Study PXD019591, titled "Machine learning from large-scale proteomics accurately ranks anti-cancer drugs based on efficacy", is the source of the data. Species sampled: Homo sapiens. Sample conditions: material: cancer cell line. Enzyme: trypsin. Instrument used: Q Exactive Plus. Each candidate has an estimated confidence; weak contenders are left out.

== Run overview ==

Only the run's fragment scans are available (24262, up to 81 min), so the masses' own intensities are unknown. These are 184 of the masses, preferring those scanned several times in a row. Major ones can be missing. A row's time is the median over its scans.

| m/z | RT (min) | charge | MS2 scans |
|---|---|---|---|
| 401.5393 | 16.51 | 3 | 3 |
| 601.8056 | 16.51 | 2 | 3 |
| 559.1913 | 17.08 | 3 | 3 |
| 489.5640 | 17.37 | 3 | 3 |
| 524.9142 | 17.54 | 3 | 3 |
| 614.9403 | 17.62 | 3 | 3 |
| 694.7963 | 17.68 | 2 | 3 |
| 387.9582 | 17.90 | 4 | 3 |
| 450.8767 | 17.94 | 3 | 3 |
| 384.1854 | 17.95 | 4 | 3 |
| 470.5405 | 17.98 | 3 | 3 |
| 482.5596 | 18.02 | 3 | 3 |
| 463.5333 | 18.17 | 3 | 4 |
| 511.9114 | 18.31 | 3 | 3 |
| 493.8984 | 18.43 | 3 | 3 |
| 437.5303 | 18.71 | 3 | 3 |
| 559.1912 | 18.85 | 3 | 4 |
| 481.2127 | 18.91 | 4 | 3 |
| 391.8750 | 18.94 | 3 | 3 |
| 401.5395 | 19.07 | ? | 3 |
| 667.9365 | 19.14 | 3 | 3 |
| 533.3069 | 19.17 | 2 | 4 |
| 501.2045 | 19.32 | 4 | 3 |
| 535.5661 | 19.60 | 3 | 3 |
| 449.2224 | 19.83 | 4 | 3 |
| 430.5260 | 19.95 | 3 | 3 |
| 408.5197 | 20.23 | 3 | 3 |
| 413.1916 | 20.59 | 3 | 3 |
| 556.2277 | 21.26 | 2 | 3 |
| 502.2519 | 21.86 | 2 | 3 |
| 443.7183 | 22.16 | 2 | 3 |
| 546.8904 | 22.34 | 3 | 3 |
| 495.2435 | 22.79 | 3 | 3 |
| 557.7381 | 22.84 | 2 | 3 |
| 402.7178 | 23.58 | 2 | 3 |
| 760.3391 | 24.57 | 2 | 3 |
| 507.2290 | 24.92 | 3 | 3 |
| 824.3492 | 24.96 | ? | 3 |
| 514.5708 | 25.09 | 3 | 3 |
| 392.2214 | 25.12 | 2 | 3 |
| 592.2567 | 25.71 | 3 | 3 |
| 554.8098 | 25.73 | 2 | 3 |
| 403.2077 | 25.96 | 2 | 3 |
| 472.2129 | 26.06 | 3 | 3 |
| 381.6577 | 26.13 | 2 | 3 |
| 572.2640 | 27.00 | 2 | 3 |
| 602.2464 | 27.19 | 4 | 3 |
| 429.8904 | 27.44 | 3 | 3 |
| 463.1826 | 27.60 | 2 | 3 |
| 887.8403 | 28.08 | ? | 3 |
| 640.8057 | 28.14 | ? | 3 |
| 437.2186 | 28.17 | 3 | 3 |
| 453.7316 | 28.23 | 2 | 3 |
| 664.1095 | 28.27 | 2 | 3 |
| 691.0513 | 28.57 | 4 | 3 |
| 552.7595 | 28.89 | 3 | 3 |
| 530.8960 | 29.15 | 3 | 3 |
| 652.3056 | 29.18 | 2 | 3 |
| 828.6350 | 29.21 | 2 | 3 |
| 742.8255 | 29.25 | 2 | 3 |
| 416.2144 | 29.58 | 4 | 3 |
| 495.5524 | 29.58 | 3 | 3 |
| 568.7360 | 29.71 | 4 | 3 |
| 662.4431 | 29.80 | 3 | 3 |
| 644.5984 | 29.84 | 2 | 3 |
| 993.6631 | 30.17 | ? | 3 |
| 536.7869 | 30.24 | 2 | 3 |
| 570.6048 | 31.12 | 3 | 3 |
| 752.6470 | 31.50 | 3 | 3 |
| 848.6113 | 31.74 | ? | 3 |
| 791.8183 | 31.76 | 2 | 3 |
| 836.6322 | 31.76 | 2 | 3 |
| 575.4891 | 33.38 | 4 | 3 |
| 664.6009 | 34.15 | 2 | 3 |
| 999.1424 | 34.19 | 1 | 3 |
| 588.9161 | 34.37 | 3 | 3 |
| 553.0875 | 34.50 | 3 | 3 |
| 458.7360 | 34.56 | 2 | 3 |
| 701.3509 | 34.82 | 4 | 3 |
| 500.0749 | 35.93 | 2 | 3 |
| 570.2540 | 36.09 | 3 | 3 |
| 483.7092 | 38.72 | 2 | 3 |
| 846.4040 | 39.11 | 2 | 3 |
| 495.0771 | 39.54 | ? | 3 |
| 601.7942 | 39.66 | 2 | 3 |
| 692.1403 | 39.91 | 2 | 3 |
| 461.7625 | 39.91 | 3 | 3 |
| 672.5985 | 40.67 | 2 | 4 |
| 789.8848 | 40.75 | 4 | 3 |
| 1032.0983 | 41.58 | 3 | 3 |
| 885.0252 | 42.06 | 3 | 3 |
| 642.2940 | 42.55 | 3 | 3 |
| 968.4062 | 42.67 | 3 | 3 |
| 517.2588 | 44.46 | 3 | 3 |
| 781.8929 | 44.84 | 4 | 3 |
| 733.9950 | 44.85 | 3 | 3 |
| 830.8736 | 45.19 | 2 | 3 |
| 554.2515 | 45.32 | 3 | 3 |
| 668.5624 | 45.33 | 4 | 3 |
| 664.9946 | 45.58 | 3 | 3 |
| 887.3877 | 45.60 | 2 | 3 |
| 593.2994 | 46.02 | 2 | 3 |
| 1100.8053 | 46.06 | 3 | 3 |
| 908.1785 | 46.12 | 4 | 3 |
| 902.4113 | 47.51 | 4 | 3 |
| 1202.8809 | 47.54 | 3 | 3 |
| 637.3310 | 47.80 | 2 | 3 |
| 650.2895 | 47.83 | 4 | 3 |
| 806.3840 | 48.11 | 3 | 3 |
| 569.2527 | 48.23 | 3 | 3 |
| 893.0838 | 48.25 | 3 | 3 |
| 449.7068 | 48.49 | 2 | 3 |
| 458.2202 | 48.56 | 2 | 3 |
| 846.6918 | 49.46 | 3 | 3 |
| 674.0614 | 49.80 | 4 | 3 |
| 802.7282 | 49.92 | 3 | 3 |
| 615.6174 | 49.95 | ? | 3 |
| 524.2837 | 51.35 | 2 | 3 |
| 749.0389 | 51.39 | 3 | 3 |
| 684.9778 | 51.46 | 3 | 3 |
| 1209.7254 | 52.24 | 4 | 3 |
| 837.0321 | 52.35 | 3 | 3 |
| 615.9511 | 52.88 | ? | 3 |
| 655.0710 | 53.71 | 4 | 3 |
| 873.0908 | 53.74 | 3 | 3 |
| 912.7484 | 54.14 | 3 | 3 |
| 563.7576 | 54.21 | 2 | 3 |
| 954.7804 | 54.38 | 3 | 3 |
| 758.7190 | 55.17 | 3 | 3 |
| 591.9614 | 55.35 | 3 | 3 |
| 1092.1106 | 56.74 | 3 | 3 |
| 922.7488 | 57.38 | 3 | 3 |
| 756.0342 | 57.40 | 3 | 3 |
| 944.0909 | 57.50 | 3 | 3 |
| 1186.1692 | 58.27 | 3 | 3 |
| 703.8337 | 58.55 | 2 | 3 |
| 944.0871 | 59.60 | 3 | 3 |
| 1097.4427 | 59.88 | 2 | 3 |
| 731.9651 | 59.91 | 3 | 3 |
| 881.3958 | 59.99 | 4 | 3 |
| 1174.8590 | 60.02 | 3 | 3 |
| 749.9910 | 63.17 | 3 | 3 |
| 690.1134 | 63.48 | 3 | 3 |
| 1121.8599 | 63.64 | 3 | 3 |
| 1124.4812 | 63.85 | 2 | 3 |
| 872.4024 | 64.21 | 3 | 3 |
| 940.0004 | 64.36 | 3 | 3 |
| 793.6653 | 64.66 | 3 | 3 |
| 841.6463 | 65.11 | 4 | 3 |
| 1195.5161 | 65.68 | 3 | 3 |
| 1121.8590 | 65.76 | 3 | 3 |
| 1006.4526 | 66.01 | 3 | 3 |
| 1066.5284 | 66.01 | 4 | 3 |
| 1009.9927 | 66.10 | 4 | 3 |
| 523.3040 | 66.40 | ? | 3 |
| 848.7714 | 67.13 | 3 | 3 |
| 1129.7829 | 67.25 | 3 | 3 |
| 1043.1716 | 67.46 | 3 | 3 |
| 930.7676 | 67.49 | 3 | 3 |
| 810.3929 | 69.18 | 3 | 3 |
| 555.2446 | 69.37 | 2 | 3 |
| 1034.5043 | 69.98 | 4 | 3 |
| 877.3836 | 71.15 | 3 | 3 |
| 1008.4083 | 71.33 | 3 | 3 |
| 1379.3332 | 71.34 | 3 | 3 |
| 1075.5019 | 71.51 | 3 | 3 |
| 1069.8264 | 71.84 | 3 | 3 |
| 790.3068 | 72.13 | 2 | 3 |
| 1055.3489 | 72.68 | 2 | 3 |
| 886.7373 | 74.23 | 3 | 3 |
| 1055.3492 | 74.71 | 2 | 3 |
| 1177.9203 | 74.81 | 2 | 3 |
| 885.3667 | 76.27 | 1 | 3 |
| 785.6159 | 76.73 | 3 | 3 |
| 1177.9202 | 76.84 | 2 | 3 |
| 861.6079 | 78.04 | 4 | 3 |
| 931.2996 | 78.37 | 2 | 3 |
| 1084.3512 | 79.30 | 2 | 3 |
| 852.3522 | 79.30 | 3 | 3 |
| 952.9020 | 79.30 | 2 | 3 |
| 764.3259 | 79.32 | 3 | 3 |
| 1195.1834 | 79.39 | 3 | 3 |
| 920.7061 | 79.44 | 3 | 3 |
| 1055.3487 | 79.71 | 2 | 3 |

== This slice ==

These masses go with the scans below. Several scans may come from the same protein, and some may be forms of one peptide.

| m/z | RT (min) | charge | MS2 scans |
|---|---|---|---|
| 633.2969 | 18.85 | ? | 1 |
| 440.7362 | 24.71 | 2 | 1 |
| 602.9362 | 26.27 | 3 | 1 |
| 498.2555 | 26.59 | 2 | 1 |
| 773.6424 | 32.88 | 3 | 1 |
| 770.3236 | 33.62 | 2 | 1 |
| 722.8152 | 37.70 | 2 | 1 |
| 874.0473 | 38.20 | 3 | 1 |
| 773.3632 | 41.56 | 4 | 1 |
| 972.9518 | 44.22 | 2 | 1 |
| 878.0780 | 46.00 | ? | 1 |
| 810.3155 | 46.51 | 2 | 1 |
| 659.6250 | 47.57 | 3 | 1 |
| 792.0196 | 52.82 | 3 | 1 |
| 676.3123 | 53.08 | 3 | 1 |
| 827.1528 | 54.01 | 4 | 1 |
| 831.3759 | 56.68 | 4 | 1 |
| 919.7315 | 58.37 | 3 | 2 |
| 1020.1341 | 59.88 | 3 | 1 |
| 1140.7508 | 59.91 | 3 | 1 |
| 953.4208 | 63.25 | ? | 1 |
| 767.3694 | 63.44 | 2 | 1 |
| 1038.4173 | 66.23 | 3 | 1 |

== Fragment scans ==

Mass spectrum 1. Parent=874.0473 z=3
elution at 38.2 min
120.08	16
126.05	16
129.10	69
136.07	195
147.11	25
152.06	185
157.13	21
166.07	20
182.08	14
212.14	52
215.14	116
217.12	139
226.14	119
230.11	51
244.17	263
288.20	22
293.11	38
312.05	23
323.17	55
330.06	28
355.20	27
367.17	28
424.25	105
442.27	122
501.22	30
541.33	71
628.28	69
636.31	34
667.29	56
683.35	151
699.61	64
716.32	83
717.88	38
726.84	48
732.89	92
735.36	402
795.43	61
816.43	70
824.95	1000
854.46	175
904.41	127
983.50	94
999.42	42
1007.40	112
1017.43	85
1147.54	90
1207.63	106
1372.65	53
Assignments: y2 +PV 215.14; y8 904.41; y11 +SGV 1147.54; y13 +PQ 1372.65; y14^2 +P 735.36; b2 +TQ 230.11; b3 +H 367.17; y14-NH3^2 726.84; b6-H2O 636.31
Peptide: TQHSSLDQSS(ph)PPQSGVSTSYNHPV 30%; alternatively TQHS(ph)SLDQSSPPQSGVSTSYNHPV 25%; alternatively TQHSS(ph)LDQSSPPQSGVSTSYNHPV 20%; alternatively TQHSSLDQS(ph)SPPQSGVSTSYNHPV 10%
These differ only in where the modification sits.
From: Histone deacetylase 4 (HDAC4, P56524)

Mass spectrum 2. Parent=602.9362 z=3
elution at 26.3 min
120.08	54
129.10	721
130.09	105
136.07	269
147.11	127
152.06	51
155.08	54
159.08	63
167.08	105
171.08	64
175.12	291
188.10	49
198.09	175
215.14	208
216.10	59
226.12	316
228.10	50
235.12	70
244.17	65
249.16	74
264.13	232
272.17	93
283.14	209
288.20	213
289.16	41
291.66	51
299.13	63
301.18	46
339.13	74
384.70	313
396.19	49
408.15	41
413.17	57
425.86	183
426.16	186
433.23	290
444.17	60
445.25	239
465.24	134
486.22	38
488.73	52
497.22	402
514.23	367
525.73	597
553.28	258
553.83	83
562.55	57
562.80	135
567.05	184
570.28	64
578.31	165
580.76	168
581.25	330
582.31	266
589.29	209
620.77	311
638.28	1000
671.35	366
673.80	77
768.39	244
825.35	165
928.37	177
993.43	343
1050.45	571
Assignments: y1 +R 175.12; y2 +N 289.16; y4 +GV 445.25; y5 +H 582.31; y5^2 291.66; y6 +Y(ph) 825.35; y6^2 413.17; y8 +PA 993.43; y8^2 497.22; y9 +G 1050.45; y9^2 525.73; y11^2 +PQ 638.28; y12^2 +A 673.80; b2 +QS 216.10; y10-NH3^2 581.25; b2-H2O 198.09; b3-H2O 299.13; b5-NH3 444.17; b6-H2O 514.23; a2 188.10; p-H3PO4^3 570.28; internal GP 155.08; internal TG 159.08; internal PQ 226.12; internal PQG 283.14
Peptide: QSTGSAPQGPAY(ph)HGVNR 99%
From: AT-rich interactive domain-containing protein 1A (ARID1A, O14497)

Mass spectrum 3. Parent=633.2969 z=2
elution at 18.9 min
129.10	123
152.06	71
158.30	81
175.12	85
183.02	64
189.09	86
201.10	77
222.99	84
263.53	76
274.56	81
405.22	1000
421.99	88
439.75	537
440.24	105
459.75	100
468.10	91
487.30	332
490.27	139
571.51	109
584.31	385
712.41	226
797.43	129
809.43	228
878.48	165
Assignments: y1 +R 175.12; y4 +PSK 487.30; y6 +PQ 712.41; b2 +TS 189.09; y8-H3PO4 878.48; y8-H3PO4^2 439.75; y9-H3PO4^2 490.27; p-H3PO4^2 584.31
Peptide: TSTPS(ph)PQPSKR 99%
From: Structural maintenance of chromosomes protein 5 (SMC5, Q8IY18)

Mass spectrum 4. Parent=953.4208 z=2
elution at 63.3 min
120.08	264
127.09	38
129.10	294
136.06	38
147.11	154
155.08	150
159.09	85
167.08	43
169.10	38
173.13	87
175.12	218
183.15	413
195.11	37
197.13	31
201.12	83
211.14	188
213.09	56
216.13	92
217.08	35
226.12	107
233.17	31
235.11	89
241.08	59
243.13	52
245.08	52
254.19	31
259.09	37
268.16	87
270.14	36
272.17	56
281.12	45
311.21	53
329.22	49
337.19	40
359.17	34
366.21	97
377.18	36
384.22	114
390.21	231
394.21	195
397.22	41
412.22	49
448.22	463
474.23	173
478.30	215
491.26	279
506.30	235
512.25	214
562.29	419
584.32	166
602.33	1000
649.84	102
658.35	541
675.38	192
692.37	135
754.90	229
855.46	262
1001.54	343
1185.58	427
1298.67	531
Assignments: y1 +R 175.12; y4 +GSA 390.21; y5 +T 491.26; y6 +A 562.29; y7 +L 675.38; b5 412.22; y5-NH3 474.23; y7-NH3 658.35; y11-H3PO4 1001.54; b4-H2O 281.12; b5-H2O 394.21; a5 384.22; internal GPL 268.16
Peptide: GSGPLLS(ph)DSGS(ph)LLATGSAR 60%; alternatively GSGPLLS(ph)DS(ph)GSLLATGSAR 25%
These differ only in where the modification sits.
From: Adhesion G protein-coupled receptor A2 (ADGRA2, Q96PE1)

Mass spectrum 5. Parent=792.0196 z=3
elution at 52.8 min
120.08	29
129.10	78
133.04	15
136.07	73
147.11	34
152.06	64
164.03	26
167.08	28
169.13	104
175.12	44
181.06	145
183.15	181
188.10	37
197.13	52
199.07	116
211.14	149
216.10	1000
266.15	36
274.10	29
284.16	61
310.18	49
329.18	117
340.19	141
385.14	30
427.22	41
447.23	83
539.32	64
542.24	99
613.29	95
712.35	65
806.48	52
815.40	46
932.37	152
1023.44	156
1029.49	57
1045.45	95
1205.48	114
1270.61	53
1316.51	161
Assignments: y1 +K 147.11; y2 +Y 310.18; y3 +H 447.23; y6 +NY(ph)Q 932.37; y7 +L 1045.45; y8 +C(cam) 1205.48; y16^2 1023.44; b2 +SQ 216.10; b3 +L 329.18; b5 +PL 539.32; y1-H2O 129.10; y9-H2O 1316.51; b2-NH3 199.07; a2 188.10; internal LP-CO 183.15; internal LP 211.14; internal SDA 274.10; internal PLE 340.19; internal PLES 427.22; internal PLESD 542.24; internal PLESDA 613.29; Imm-C(cam) 133.04
Peptide: SQLPLESDAVEC(cam)LNY(ph)QHYK 99%
From: Heterogeneous nuclear ribonucleoprotein K (HNRNPK, P61978)

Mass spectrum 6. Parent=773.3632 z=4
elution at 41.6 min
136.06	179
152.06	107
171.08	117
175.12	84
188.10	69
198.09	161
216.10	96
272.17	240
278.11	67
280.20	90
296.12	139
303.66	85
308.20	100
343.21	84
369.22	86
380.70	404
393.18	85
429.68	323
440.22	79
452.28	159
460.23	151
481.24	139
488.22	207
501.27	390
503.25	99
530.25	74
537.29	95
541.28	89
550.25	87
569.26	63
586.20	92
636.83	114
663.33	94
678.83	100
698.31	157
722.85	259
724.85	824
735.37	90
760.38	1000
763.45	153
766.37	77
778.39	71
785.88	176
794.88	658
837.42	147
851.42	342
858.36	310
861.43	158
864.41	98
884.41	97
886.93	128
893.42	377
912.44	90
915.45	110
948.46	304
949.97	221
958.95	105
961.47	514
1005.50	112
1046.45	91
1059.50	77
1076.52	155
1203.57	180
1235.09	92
Assignments: y1 +R 175.12; y2 +P 272.17; y3 +A 343.21; y5 +GH 537.29; y8 +PGS(ph) 858.36; y8^2 429.68; b2 +QS 216.10; y6-H3PO4^2 303.66; y7-H3PO4 663.33; y8-H3PO4 760.38; y8-H3PO4^2 380.70; y9-H3PO4 861.43; y10-H3PO4 948.46; y11-H3PO4 1076.52; y15-H3PO4^2 724.85; y19-H3PO4^2 886.93; b2-H2O 198.09; b3-NH3 296.12; b4-NH3 393.18; b11-NH3 1203.57; b13-H2O^2 678.83; b14-H2O^2 735.37; b18-H2O^2 893.42; b19-H2O^2 949.97; a2 188.10; internal PPL 308.20; internal PGLGD 440.22; internal PGREE 569.26; internal PGREEE 698.31
Peptide: QSPPLPGREEEPGLGDSGIQSTPGS(ph)GHAPR 90%
From: Palmitoyltransferase ZDHHC5 (ZDHHC5, Q9C0B5)

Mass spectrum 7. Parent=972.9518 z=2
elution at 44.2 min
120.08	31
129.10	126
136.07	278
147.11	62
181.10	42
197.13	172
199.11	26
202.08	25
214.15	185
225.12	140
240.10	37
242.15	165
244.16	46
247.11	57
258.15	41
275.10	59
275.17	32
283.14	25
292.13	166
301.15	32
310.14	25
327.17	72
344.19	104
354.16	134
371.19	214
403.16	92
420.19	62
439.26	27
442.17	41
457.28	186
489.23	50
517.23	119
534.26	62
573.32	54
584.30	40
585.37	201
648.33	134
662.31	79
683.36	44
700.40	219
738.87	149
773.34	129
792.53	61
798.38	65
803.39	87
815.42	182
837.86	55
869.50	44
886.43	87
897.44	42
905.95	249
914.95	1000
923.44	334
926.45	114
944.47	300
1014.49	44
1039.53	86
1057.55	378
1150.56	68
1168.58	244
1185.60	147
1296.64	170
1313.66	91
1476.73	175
Assignments: y1 +K 147.11; y2 +Q 275.17; y3 +S(ph) 442.17; y6 +DKL 798.38; b2 +QL 242.15; b3 +E 371.19; b4 +Y 534.26; b5 +Q 662.31; y1-H2O 129.10; y2-NH3 258.15; y3-H3PO4 344.19; y4-H3PO4 457.28; y5-H3PO4 585.37; y6-H3PO4 700.40; y7-H3PO4 815.42; y8-H3PO4 944.47; y9-H3PO4 1057.55; y10-H3PO4 1185.60; y11-H3PO4 1313.66; y12-H3PO4 1476.73; y12-H3PO4^2 738.87; y13-H3PO4^2 803.39; b2-NH3 225.12; b3-NH3 354.16; b4-NH3 517.23; b6-NH3 773.34; b7-NH3 886.43; b8-H2O 1014.49; a2 214.15; internal YQ 292.13; internal YQQ 420.19; Imm-Y 136.07
Peptide: QLEYQQLEDDKLS(ph)QK 99%
From: Band 4.1-like protein 3 (EPB41L3, Q9Y2J2)

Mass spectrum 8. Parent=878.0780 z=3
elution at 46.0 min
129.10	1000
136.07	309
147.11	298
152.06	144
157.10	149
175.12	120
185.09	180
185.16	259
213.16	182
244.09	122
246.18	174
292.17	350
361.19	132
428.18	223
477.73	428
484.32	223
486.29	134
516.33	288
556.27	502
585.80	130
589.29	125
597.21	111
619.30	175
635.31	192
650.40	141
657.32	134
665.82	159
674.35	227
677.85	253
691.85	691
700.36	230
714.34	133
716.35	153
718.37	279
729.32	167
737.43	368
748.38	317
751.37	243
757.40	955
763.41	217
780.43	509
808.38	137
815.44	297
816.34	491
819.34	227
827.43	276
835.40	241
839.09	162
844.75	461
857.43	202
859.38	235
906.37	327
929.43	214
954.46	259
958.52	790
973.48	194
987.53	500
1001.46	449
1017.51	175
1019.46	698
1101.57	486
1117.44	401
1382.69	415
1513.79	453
Assignments: y1 +K 147.11; y6 729.32; y7 +S 816.34; y8 +L 929.43; b2 +VL 213.16; b4 +FR 516.33; b7 +PSD 815.44; b9 +TA 987.53; b10 +N 1101.57; y1-H2O 129.10; y7-H3PO4 718.37; y10-H3PO4 1017.51; b11-H2O^2 585.80; b15-NH3^2 808.38; a2 185.16
Peptide: VLFRPSDTANSSNQDALSSNTS(ph)LK 45%; alternatively VLFRPSDTANSSNQDALSSNT(ph)SLK 30%; alternatively VLFRPSDTANSSNQDALSS(ph)NTSLK 10%
These differ only in where the modification sits.
From: ER membrane protein complex subunit 5 (MMGT1, Q8N4V1)

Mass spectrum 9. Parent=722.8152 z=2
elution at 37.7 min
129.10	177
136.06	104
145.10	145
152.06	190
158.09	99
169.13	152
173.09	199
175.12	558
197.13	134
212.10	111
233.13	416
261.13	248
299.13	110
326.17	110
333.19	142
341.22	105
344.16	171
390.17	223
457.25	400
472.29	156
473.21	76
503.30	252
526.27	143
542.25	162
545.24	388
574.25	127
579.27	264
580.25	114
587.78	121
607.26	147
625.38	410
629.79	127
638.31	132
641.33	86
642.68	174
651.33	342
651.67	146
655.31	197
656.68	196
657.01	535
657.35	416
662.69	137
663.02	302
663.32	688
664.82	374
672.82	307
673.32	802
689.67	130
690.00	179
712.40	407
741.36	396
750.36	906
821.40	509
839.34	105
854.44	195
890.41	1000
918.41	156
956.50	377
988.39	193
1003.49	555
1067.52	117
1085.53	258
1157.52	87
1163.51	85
Assignments: y1 +R 175.12; y5 503.30; y6 +C(cam) 663.32; y7 +S 750.36; y8 +A 821.40; y9 +S(ph) 988.39; b2 +AT 173.09; b4 +GN 344.16; y1-NH3 158.09; y9-H3PO4 890.41; y10-H3PO4 1003.49; y12-H3PO4^2 587.78; y13-H3PO4^2 638.31; b3-H2O 212.10; a2 145.10
Peptide: ATGNLS(ph)ASC(cam)GSALR 99%
From: RUN and FYVE domain-containing protein 1 (RUFY1, Q96T51)

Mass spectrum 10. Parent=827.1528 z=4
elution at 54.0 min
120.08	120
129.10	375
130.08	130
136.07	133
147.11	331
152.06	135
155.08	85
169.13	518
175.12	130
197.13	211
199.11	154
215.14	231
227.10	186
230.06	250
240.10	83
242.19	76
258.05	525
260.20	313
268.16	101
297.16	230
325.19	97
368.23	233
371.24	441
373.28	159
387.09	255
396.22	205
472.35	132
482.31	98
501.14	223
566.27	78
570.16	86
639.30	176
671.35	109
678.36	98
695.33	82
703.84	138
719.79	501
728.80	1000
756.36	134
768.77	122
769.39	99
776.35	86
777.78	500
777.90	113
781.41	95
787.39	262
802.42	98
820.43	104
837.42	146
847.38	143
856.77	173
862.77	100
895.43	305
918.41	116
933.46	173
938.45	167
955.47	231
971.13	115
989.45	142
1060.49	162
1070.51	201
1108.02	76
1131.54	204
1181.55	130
Assignments: y1 +R 175.12; y3 +PV 371.24; y5 +ST(ph) 639.30; y6 +H 776.35; y7 +A 847.38; y8 +A 918.41; y9 +A 989.45; y10 +A 1060.49; y11 +A 1131.54; y11^2 566.27; y13^2 +QF 703.84; y21^2 1181.55; y24^3 +PPK 895.43; y25^3 +E 938.45; b4 297.16; b5 +V 396.22; y6-H3PO4 678.36; y8-H3PO4 820.43; y13-NH3^2 695.33; y20-H2O^2 1108.02; a5 368.23; internal APV 268.16; internal GAPV 325.19; Imm-F 120.08
Peptide: AGAPVPEPPKEEQQQALEQFAAAAAHST(ph)PVR 70%; alternatively AGAPVPEPPKEEQQQALEQFAAAAAHS(ph)TPVR 30%
These differ only in where the modification sits.
From: Band 4.1-like protein 3 (EPB41L3, Q9Y2J2)

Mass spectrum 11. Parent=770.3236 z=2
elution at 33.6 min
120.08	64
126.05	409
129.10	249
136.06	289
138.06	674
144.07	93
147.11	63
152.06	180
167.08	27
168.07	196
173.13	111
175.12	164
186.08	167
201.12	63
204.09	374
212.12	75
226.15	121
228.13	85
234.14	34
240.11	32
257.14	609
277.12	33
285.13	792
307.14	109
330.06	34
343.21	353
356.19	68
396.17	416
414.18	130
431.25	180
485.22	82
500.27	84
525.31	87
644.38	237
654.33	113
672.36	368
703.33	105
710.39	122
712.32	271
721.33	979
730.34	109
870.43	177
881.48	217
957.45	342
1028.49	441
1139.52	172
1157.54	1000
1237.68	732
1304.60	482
Assignments: y1 +R 175.12; y3 +PA 343.21; b2 +HF 285.13; b3 +E 414.18; b4 +A 485.22; y5-H3PO4 525.31; y7-H3PO4 710.39; y8-H3PO4 870.43; y9-H3PO4 957.45; y10-H3PO4 1028.49; y11-H3PO4 1157.54; y12-H3PO4 1304.60; b3-H2O 396.17; a2 257.14; p-H3PO4^2 721.33; internal FE 277.12; Imm-F 120.08
Peptide: HFEASC(cam)GQLS(ph)PAR 99%
From: Isoform 2 of AP-4 complex accessory subunit Tepsin (TEPSIN, Q96N21-2) (or a close relative)

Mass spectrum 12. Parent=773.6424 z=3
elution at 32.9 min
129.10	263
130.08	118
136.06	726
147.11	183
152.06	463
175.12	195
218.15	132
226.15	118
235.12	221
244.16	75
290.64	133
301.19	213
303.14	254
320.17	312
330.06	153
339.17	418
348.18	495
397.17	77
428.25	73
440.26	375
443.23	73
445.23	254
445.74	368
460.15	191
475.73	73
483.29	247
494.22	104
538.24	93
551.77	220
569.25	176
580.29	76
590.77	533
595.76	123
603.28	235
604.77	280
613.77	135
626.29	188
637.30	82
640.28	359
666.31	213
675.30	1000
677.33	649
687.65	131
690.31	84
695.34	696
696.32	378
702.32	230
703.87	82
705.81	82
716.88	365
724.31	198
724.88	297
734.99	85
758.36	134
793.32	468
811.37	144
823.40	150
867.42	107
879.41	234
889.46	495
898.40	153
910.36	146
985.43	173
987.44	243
Assignments: y1 +K 147.11; y2 +A 218.15; y7 793.32; y7^2 397.17; b2 +YR 320.17; b5 +PGY 637.30; b7 +SS 811.37; b8 +S 898.40; b9 +S 985.43; y1-H2O 129.10; y1-NH3 130.08; y7-H3PO4^2 348.18; b2-NH3 303.14; b12-H3PO4^2 613.77
Peptide: YRPGYSSSSTS(ph)AAMPHS(ph)SSAK 30%; alternatively YRPGYSSSSTS(ph)AAMPHSSS(ph)AK 15%; alternatively YRPGYSSSSTS(ph)AAMPHSS(ph)SAK 15%; alternatively YRPGYSSSST(ph)SAAMPHS(ph)SSAK 10%
These differ only in where the modification sits.
From: Palmitoyltransferase ZDHHC5 (ZDHHC5, Q9C0B5), if the peptide is right

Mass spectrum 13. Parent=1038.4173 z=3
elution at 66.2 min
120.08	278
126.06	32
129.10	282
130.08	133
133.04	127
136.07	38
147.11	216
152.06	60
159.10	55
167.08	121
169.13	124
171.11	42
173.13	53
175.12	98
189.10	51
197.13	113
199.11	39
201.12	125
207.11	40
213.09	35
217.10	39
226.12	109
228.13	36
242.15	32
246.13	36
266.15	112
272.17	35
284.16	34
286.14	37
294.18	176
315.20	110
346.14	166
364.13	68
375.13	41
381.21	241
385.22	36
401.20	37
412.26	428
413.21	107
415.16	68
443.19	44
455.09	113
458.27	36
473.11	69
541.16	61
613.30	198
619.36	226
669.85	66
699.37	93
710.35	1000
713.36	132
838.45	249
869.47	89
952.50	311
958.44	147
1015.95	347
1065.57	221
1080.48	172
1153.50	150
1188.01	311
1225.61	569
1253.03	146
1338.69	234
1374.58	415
Assignments: y1 +K 147.11; y2 +F 294.18; y3 +S 381.21; y5 +TM 613.30; y6 +P 710.35; y7 +K 838.45; y8 +N 952.50; y9 +L 1065.57; y10 +C(cam) 1225.61; y11 +L 1338.69; y11^2 669.85; y12^2 +S 713.36; y16^2 958.44; y17^2 +D 1015.95; y18^2 +E 1080.48; b2 +VP 197.13; b3 +S(ph) 364.13; y1-H2O 129.10; y1-NH3 130.08; y21-H3PO4^2 1253.03; b3-H3PO4 266.15; b4-H3PO4 413.21; a2 169.13; internal PT-CO 171.11; internal SL-CO 173.13; internal PT 199.11; internal SL 201.12; internal LN 228.13; Imm-F 120.08; Imm-C(cam) 133.04
Peptide: VPS(ph)FES(ph)FEDDC(cam)SQSLC(cam)LNKPTMSFK 99%
From: Protein C-ets-2 (ETS2, P15036)

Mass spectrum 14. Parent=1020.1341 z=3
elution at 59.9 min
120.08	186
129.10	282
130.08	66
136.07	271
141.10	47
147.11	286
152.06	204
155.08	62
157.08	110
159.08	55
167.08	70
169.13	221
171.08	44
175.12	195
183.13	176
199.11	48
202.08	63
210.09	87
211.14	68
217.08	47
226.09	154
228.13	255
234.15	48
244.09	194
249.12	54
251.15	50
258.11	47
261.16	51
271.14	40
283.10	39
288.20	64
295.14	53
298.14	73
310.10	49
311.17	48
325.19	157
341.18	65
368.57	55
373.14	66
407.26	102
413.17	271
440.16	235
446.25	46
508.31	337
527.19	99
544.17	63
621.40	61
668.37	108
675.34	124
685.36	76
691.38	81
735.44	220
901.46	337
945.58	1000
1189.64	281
Assignments: y1 +K 147.11; y3 +FI 407.26; y4 +T 508.31; y5 +L 621.40; y6 +N 735.44; y8 +PL 945.58; y10 +DE 1189.64; b2 +AS 159.08; y1-H2O 129.10; y1-NH3 130.08; b4-H3PO4 341.18; internal PLN 325.19; Imm-F 120.08
Peptide: ASS(ph)ISLDHNSVSSSSENSDEPLNLTFIK 15%; alternatively ASSISLDHNS(ph)VSSSSENSDEPLNLTFIK 15%; alternatively ASSIS(ph)LDHNSVSSSSENSDEPLNLTFIK 10%; alternatively ASSISLDHNSVS(ph)SSSENSDEPLNLTFIK 10%
These differ only in where the modification sits.
From: Zinc finger E-box-binding homeobox 2 (ZEB2, O60315), if the peptide is right

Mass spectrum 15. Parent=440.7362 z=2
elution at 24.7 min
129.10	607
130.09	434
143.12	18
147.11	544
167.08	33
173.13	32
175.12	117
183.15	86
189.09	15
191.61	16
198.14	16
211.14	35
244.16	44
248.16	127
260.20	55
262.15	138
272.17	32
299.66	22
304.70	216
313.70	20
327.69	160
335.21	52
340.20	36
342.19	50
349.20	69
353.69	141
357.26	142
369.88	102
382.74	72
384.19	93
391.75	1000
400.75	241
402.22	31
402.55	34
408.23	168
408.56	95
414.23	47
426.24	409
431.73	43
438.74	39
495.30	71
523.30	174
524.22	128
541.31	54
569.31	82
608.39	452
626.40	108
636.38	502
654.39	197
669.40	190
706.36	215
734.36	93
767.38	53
Assignments: y1 +K 147.11; y2 +L 260.20; y6 767.38; y6^2 384.19; b4 524.22; b6 +PL 734.36; y1-H2O 129.10; y1-NH3 130.09; y6-H3PO4 669.40; y6-H3PO4^2 335.21; b3-NH3 340.20; b4-H3PO4 426.24; b5-H3PO4 523.30; b5-H3PO4^2 262.15; b6-H3PO4 636.38; a2 173.13; a6 706.36; p-H3PO4^2 391.75; p-H2O^2 431.73; internal PL-CO 183.15; internal PL 211.14
Peptide: LSRS(ph)PLK 75%
From: Band 4.1-like protein 3 (EPB41L3, Q9Y2J2), if the peptide is right

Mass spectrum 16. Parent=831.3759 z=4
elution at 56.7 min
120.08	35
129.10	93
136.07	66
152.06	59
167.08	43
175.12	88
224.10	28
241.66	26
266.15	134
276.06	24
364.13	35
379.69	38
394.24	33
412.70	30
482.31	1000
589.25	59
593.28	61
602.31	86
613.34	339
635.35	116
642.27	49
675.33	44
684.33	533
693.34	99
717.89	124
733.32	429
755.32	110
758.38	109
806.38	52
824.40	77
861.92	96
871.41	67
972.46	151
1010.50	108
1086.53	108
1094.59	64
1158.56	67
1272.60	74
Assignments: y1 +R 175.12; y4 +PPL 482.31; y4^2 241.66; y7 +NC(cam)D 871.41; y8 +T 972.46; y10 +SV 1158.56; y11 +N 1272.60; y15^2 861.92; y18^2 +PSI 1010.50; b3 +S(ph)PV 364.13; b2-H3PO4 167.08; b3-H3PO4 266.15; b4-H3PO4 394.24; b8-H3PO4 824.40; b8-H3PO4^2 412.70; internal C(cam)D 276.06
Peptide: S(ph)PVKPMDSITS(ph)PSIAELHNSVTNC(cam)DPPLR 75%; alternatively S(ph)PVKPMDSIT(ph)SPSIAELHNSVTNC(cam)DPPLR 10%
These differ only in where the modification sits.
From: Zinc finger E-box-binding homeobox 2 (ZEB2, O60315)

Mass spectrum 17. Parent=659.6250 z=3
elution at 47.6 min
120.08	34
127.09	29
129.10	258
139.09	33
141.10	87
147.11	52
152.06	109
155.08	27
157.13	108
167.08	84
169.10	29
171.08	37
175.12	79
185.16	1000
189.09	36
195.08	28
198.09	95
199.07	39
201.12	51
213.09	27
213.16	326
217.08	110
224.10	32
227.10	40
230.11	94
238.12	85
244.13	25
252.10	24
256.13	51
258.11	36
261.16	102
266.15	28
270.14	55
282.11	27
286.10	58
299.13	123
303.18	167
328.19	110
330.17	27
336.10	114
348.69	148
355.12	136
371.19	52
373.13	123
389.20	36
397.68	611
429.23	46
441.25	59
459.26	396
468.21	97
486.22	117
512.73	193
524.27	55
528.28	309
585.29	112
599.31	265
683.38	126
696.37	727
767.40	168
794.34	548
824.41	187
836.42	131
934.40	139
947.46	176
Assignments: y1 +K 147.11; y2 +N 261.16; y4 +PT 459.26; y7 +PAS(ph) 794.34; y7^2 397.68; b2 +VL 213.16; b3 +D 328.19; b4 +T 429.23; y1-H2O 129.10; y2-NH3 244.13; y4-H2O 441.25; y5-H3PO4 528.28; y6-H3PO4 599.31; y7-H3PO4 696.37; y7-H3PO4^2 348.69; y9-H3PO4 934.40; b6-H2O 585.29; a2 185.16; internal AP-CO 141.10; internal AP 169.10; internal TS-H2O 171.08; internal TS 189.09; internal DT-H2O 199.07; internal SL 201.12; internal DT 217.08; internal TQ 230.11; internal LDT 330.17; internal S(ph)AP 336.10; internal TSSL 389.20
Peptide: VLDTSSLTQS(ph)APAS(ph)PTNK 30%; alternatively VLDTSSLT(ph)QSAPAS(ph)PTNK 30%; alternatively VLDTSS(ph)LTQSAPAS(ph)PTNK 25%; alternatively VLDTS(ph)SLTQSAPAS(ph)PTNK 10%
These differ only in where the modification sits.
From: Regulatory-associated protein of mTOR (RPTOR, Q8N122)

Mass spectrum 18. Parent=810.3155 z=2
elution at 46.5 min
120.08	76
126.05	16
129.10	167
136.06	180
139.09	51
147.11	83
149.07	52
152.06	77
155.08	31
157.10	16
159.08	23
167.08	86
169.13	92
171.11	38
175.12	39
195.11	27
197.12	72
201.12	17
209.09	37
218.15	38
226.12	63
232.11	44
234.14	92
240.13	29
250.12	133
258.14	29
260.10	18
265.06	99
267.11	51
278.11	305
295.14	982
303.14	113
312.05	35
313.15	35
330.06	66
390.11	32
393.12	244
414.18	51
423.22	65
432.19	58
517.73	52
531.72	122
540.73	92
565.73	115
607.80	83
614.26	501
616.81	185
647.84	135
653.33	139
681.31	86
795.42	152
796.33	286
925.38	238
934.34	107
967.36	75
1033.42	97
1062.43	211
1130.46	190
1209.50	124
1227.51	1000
Assignments: y2 +HF 303.14; y3 +E 432.19; y7 934.34; y9 +PV 1130.46; y9^2 565.73; y10 +P 1227.51; y10^2 614.26; b2 +S(ph)P 265.06; b3 +Q 393.12; y3-H2O 414.18; y10-H2O 1209.50; b2-H3PO4 167.08; b3-H3PO4 295.14; internal PP 195.11; internal PQ 226.12; internal EH 267.11; internal PPVE 423.22; internal PPVEEE 681.31; Imm-F 120.08
Peptide: S(ph)PQPPVEEEDEHF 99%
From: Heterogeneous nuclear ribonucleoprotein U (HNRNPU, Q00839)

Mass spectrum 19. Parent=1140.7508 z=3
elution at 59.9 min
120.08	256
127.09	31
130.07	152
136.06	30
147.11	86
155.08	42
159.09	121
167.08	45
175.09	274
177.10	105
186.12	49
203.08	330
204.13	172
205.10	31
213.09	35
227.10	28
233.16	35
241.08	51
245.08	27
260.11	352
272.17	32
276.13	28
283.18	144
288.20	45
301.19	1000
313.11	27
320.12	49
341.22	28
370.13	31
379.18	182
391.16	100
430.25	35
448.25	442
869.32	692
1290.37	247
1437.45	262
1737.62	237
Assignments: y1 +K 147.11; y2 +G 204.13; y3 +P 301.19; y4 +F 448.25; y13 1737.62; y13^2 869.32; b2 +MA 203.08; b3 +G 260.11; y2-H2O 186.12; y3-H2O 283.18; y4-H2O 430.25; a2 175.09; internal PG-CO 127.09; internal PG 155.08; internal GF-CO 177.10; internal GF 205.10; internal PD 213.09; internal EP 227.10; internal DE 245.08; internal AGF 276.13; internal GFD 320.12; internal AGFD 391.16; Imm-F 120.08; Imm-W 159.09
Peptide: MAGFDGSAWDEEEEEPPDHQY(ph)Y(ph)NDFPGK 90%
From: SHC-transforming protein 1 (SHC1, P29353)

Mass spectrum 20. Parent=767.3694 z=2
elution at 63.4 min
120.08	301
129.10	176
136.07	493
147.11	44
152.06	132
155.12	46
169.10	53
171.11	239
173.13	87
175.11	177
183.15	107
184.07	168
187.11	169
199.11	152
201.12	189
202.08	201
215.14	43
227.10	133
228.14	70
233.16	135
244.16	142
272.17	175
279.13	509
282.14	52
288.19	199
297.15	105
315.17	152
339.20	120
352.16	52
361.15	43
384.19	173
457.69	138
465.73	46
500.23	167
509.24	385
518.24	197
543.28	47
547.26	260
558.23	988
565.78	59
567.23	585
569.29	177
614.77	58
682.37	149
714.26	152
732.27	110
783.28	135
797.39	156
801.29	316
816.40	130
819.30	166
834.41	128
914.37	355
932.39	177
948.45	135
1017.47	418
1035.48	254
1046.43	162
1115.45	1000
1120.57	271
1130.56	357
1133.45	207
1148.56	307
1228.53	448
Assignments: y2 +GV 175.11; y3 +I 288.19; b6 732.27; b7 +S 819.30; b8 +L 932.39; b9 +N 1046.43; b10 +S 1133.45; b10^2 567.23; b4-H3PO4 384.19; b5-H3PO4 547.26; b6-H2O 714.26; b7-H2O 801.29; b8-H3PO4 834.41; b8-H2O 914.37; b8-H2O^2 457.69; b9-H3PO4 948.45; b10-H3PO4 1035.48; b10-H2O 1115.45; b10-H3PO4^2 518.24; b10-H2O^2 558.23; b11-H3PO4 1148.56; b11-H2O 1228.53; b11-H2O^2 614.77; internal IG 171.11; internal SL-CO 173.13; internal NS-H2O 184.07; internal SL 201.12; internal NS 202.08; internal SLN-H2O 297.15; internal SLN 315.17
Peptide: RASS(ph)YSSLNSLIGV 60%; alternatively RAS(ph)SYSSLNSLIGV 35%
These differ only in where the modification sits.
From: Regulatory-associated protein of mTOR (RPTOR, Q8N122)

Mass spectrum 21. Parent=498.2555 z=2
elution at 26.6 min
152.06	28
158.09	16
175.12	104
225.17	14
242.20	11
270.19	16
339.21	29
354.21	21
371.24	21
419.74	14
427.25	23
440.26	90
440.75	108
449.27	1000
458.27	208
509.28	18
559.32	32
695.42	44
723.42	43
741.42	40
Assignments: y1 +R 175.12; y3 +PV 371.24; y4 +S 458.27; y5 +T 559.32; b2 +RL 270.19; y1-NH3 158.09; y3-NH3 354.21; y7-H3PO4 741.42; b3-H3PO4 339.21; b4-H3PO4 440.26; b7-H3PO4 723.42; a2 242.20; p-H3PO4^2 449.27
Peptide: RLS(ph)TSPVR 90%; alternatively RLSTS(ph)PVR 5%
These differ only in where the modification sits.
From: Band 4.1-like protein 3 (EPB41L3, Q9Y2J2)

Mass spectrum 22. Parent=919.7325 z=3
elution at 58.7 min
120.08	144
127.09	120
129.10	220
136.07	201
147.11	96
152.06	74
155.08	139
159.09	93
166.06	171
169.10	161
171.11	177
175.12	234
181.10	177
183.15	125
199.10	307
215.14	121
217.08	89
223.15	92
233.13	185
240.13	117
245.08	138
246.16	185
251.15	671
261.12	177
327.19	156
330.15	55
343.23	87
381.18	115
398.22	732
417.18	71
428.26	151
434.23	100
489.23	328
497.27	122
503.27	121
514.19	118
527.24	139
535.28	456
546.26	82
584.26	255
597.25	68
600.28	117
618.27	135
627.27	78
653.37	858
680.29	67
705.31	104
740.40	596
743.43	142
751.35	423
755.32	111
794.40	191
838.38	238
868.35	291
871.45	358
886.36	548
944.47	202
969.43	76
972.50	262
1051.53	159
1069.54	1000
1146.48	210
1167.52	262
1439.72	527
Assignments: y1 +R 175.12; y2 +A 246.16; y6 751.35; y7 +S 838.38; y8 +M 969.43; y10 +PT 1167.52; y10^2 584.26; b2 +GP 155.08; b4 +PE 381.18; b8 755.32; b9 +M 886.36; b11 +PY 1146.48; y4-H3PO4 428.26; y6-H3PO4 653.37; y6-H3PO4^2 327.19; y7-H3PO4 740.40; y9-H3PO4 972.50; y10-H3PO4 1069.54; y10-H3PO4^2 535.28; b9-H2O 868.35; a2 127.09; internal SE 217.08; internal PY-CO 233.13; internal DE 245.08; internal PY 261.12; internal TMP 330.15; internal PYID 489.23; internal PPEGSE 597.25; internal PYIDE 618.27; internal PYIDES 705.31
Peptide: GPPEGSETMPYIDESPTMSPQLS(ph)AR 99%
From: Active breakpoint cluster region-related protein (ABR, Q12979)

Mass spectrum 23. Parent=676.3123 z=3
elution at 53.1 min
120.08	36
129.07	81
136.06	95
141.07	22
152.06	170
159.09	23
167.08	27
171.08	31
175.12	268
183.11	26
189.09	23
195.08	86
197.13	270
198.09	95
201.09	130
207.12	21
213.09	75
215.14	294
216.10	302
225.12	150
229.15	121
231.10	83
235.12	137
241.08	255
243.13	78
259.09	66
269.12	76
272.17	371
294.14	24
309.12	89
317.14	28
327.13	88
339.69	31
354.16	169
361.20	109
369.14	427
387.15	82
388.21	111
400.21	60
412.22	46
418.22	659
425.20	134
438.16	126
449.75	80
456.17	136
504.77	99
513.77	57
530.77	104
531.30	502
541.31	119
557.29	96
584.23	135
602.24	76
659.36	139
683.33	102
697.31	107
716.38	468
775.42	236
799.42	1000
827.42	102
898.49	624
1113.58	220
Assignments: y1 +R 175.12; y2 +W 361.20; y3 +G 418.22; y4 +I 531.30; y5 +Q 659.36; y6 +G 716.38; b2 +EE 259.09; b3 +Q 387.15; b5 +SQ 602.24; y7-H3PO4 799.42; y7-H3PO4^2 400.21; y8-H3PO4 898.49; y8-H3PO4^2 449.75; y9-H3PO4^2 513.77; y10-H3PO4 1113.58; y10-H3PO4^2 557.29; b2-H2O 241.08; b3-H2O 369.14; b4-H2O 456.17; b5-H2O 584.23; b6-H2O 697.31; a2 231.10; internal TS-H2O 171.08; internal TS 189.09; internal IT-H2O 197.13; internal QS-H2O 198.09; internal IT 215.14; internal QS 216.10; internal TSQ 317.14; Imm-W 159.09
Peptide: EEQSQITSQVT(ph)GQIGWR 99%
From: AP-2 complex subunit mu (AP2M1, Q96CW1)

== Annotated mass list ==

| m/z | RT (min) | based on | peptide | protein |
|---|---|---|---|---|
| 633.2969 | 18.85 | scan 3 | TSTPS(ph)PQPSKR | SMC5 |
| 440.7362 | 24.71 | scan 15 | LSRS(ph)PLK (uncertain) | EPB41L3, if the peptide is right |
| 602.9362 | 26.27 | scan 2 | QSTGSAPQGPAY(ph)HGVNR | ARID1A |
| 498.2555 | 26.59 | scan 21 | RLS(ph)TSPVR (site uncertain) | EPB41L3 |
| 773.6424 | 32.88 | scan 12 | YRPGYSSSSTS(ph)AAMPHS(ph)SSAK (only a guess) | ZDHHC5, if the peptide is right |
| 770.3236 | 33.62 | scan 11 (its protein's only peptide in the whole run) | HFEASC(cam)GQLS(ph)PAR | TEPSIN (or a close relative) (rests on one peptide) |
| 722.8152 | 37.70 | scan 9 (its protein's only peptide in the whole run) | ATGNLS(ph)ASC(cam)GSALR | RUFY1 (rests on one peptide) |
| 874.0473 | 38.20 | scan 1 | TQHSSLDQSS(ph)PPQSGVSTSYNHPV (site uncertain) | HDAC4 |
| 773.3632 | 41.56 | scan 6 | QSPPLPGREEEPGLGDSGIQSTPGS(ph)GHAPR | ZDHHC5 |
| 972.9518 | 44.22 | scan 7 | QLEYQQLEDDKLS(ph)QK | EPB41L3 |
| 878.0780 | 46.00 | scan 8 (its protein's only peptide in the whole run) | VLFRPSDTANSSNQDALSSNTS(ph)LK (site uncertain) | MMGT1 (rests on one peptide) |
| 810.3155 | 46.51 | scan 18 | S(ph)PQPPVEEEDEHF | HNRNPU |
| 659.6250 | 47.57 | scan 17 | VLDTSSLTQS(ph)APAS(ph)PTNK (site uncertain) | RPTOR |
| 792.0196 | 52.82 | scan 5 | SQLPLESDAVEC(cam)LNY(ph)QHYK | HNRNPK |
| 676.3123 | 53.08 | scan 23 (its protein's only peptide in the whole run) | EEQSQITSQVT(ph)GQIGWR | AP2M1 (rests on one peptide) |
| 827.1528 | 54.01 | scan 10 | AGAPVPEPPKEEQQQALEQFAAAAAHST(ph)PVR (site uncertain) | EPB41L3 |
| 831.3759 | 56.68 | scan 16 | S(ph)PVKPMDSITS(ph)PSIAELHNSVTNC(cam)DPPLR (site uncertain) | ZEB2 |
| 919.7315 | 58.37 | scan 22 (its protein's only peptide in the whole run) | GPPEGSETMPYIDESPTMSPQLS(ph)AR | ABR (rests on one peptide) |
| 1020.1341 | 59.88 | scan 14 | ASS(ph)ISLDHNSVSSSSENSDEPLNLTFIK (only a guess) | ZEB2, if the peptide is right |
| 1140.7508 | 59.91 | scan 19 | MAGFDGSAWDEEEEEPPDHQY(ph)Y(ph)NDFPGK | SHC1 |
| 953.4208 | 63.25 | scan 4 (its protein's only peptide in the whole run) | GSGPLLS(ph)DSGS(ph)LLATGSAR (site uncertain) | ADGRA2 (rests on one peptide) |
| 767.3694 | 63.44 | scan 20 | RASS(ph)YSSLNSLIGV (site uncertain) | RPTOR |
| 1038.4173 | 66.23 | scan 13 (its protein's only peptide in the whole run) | VPS(ph)FES(ph)FEDDC(cam)SQSLC(cam)LNKPTMSFK | ETS2 (rests on one peptide) |

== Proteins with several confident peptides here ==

- Scans 7, 10 and 21: 3 peptides of Band 4.1-like protein 3 (EPB41L3, Q9Y2J2). These scans cover residues 29-59, 76-90 and 758-765 of its 1087 residues. Scan 15 may belong here too.
- Scans 17 and 20: 2 peptides of Regulatory-associated protein of mTOR (RPTOR, Q8N122). These scans cover residues 789-802 and 850-867 of its 1335 residues.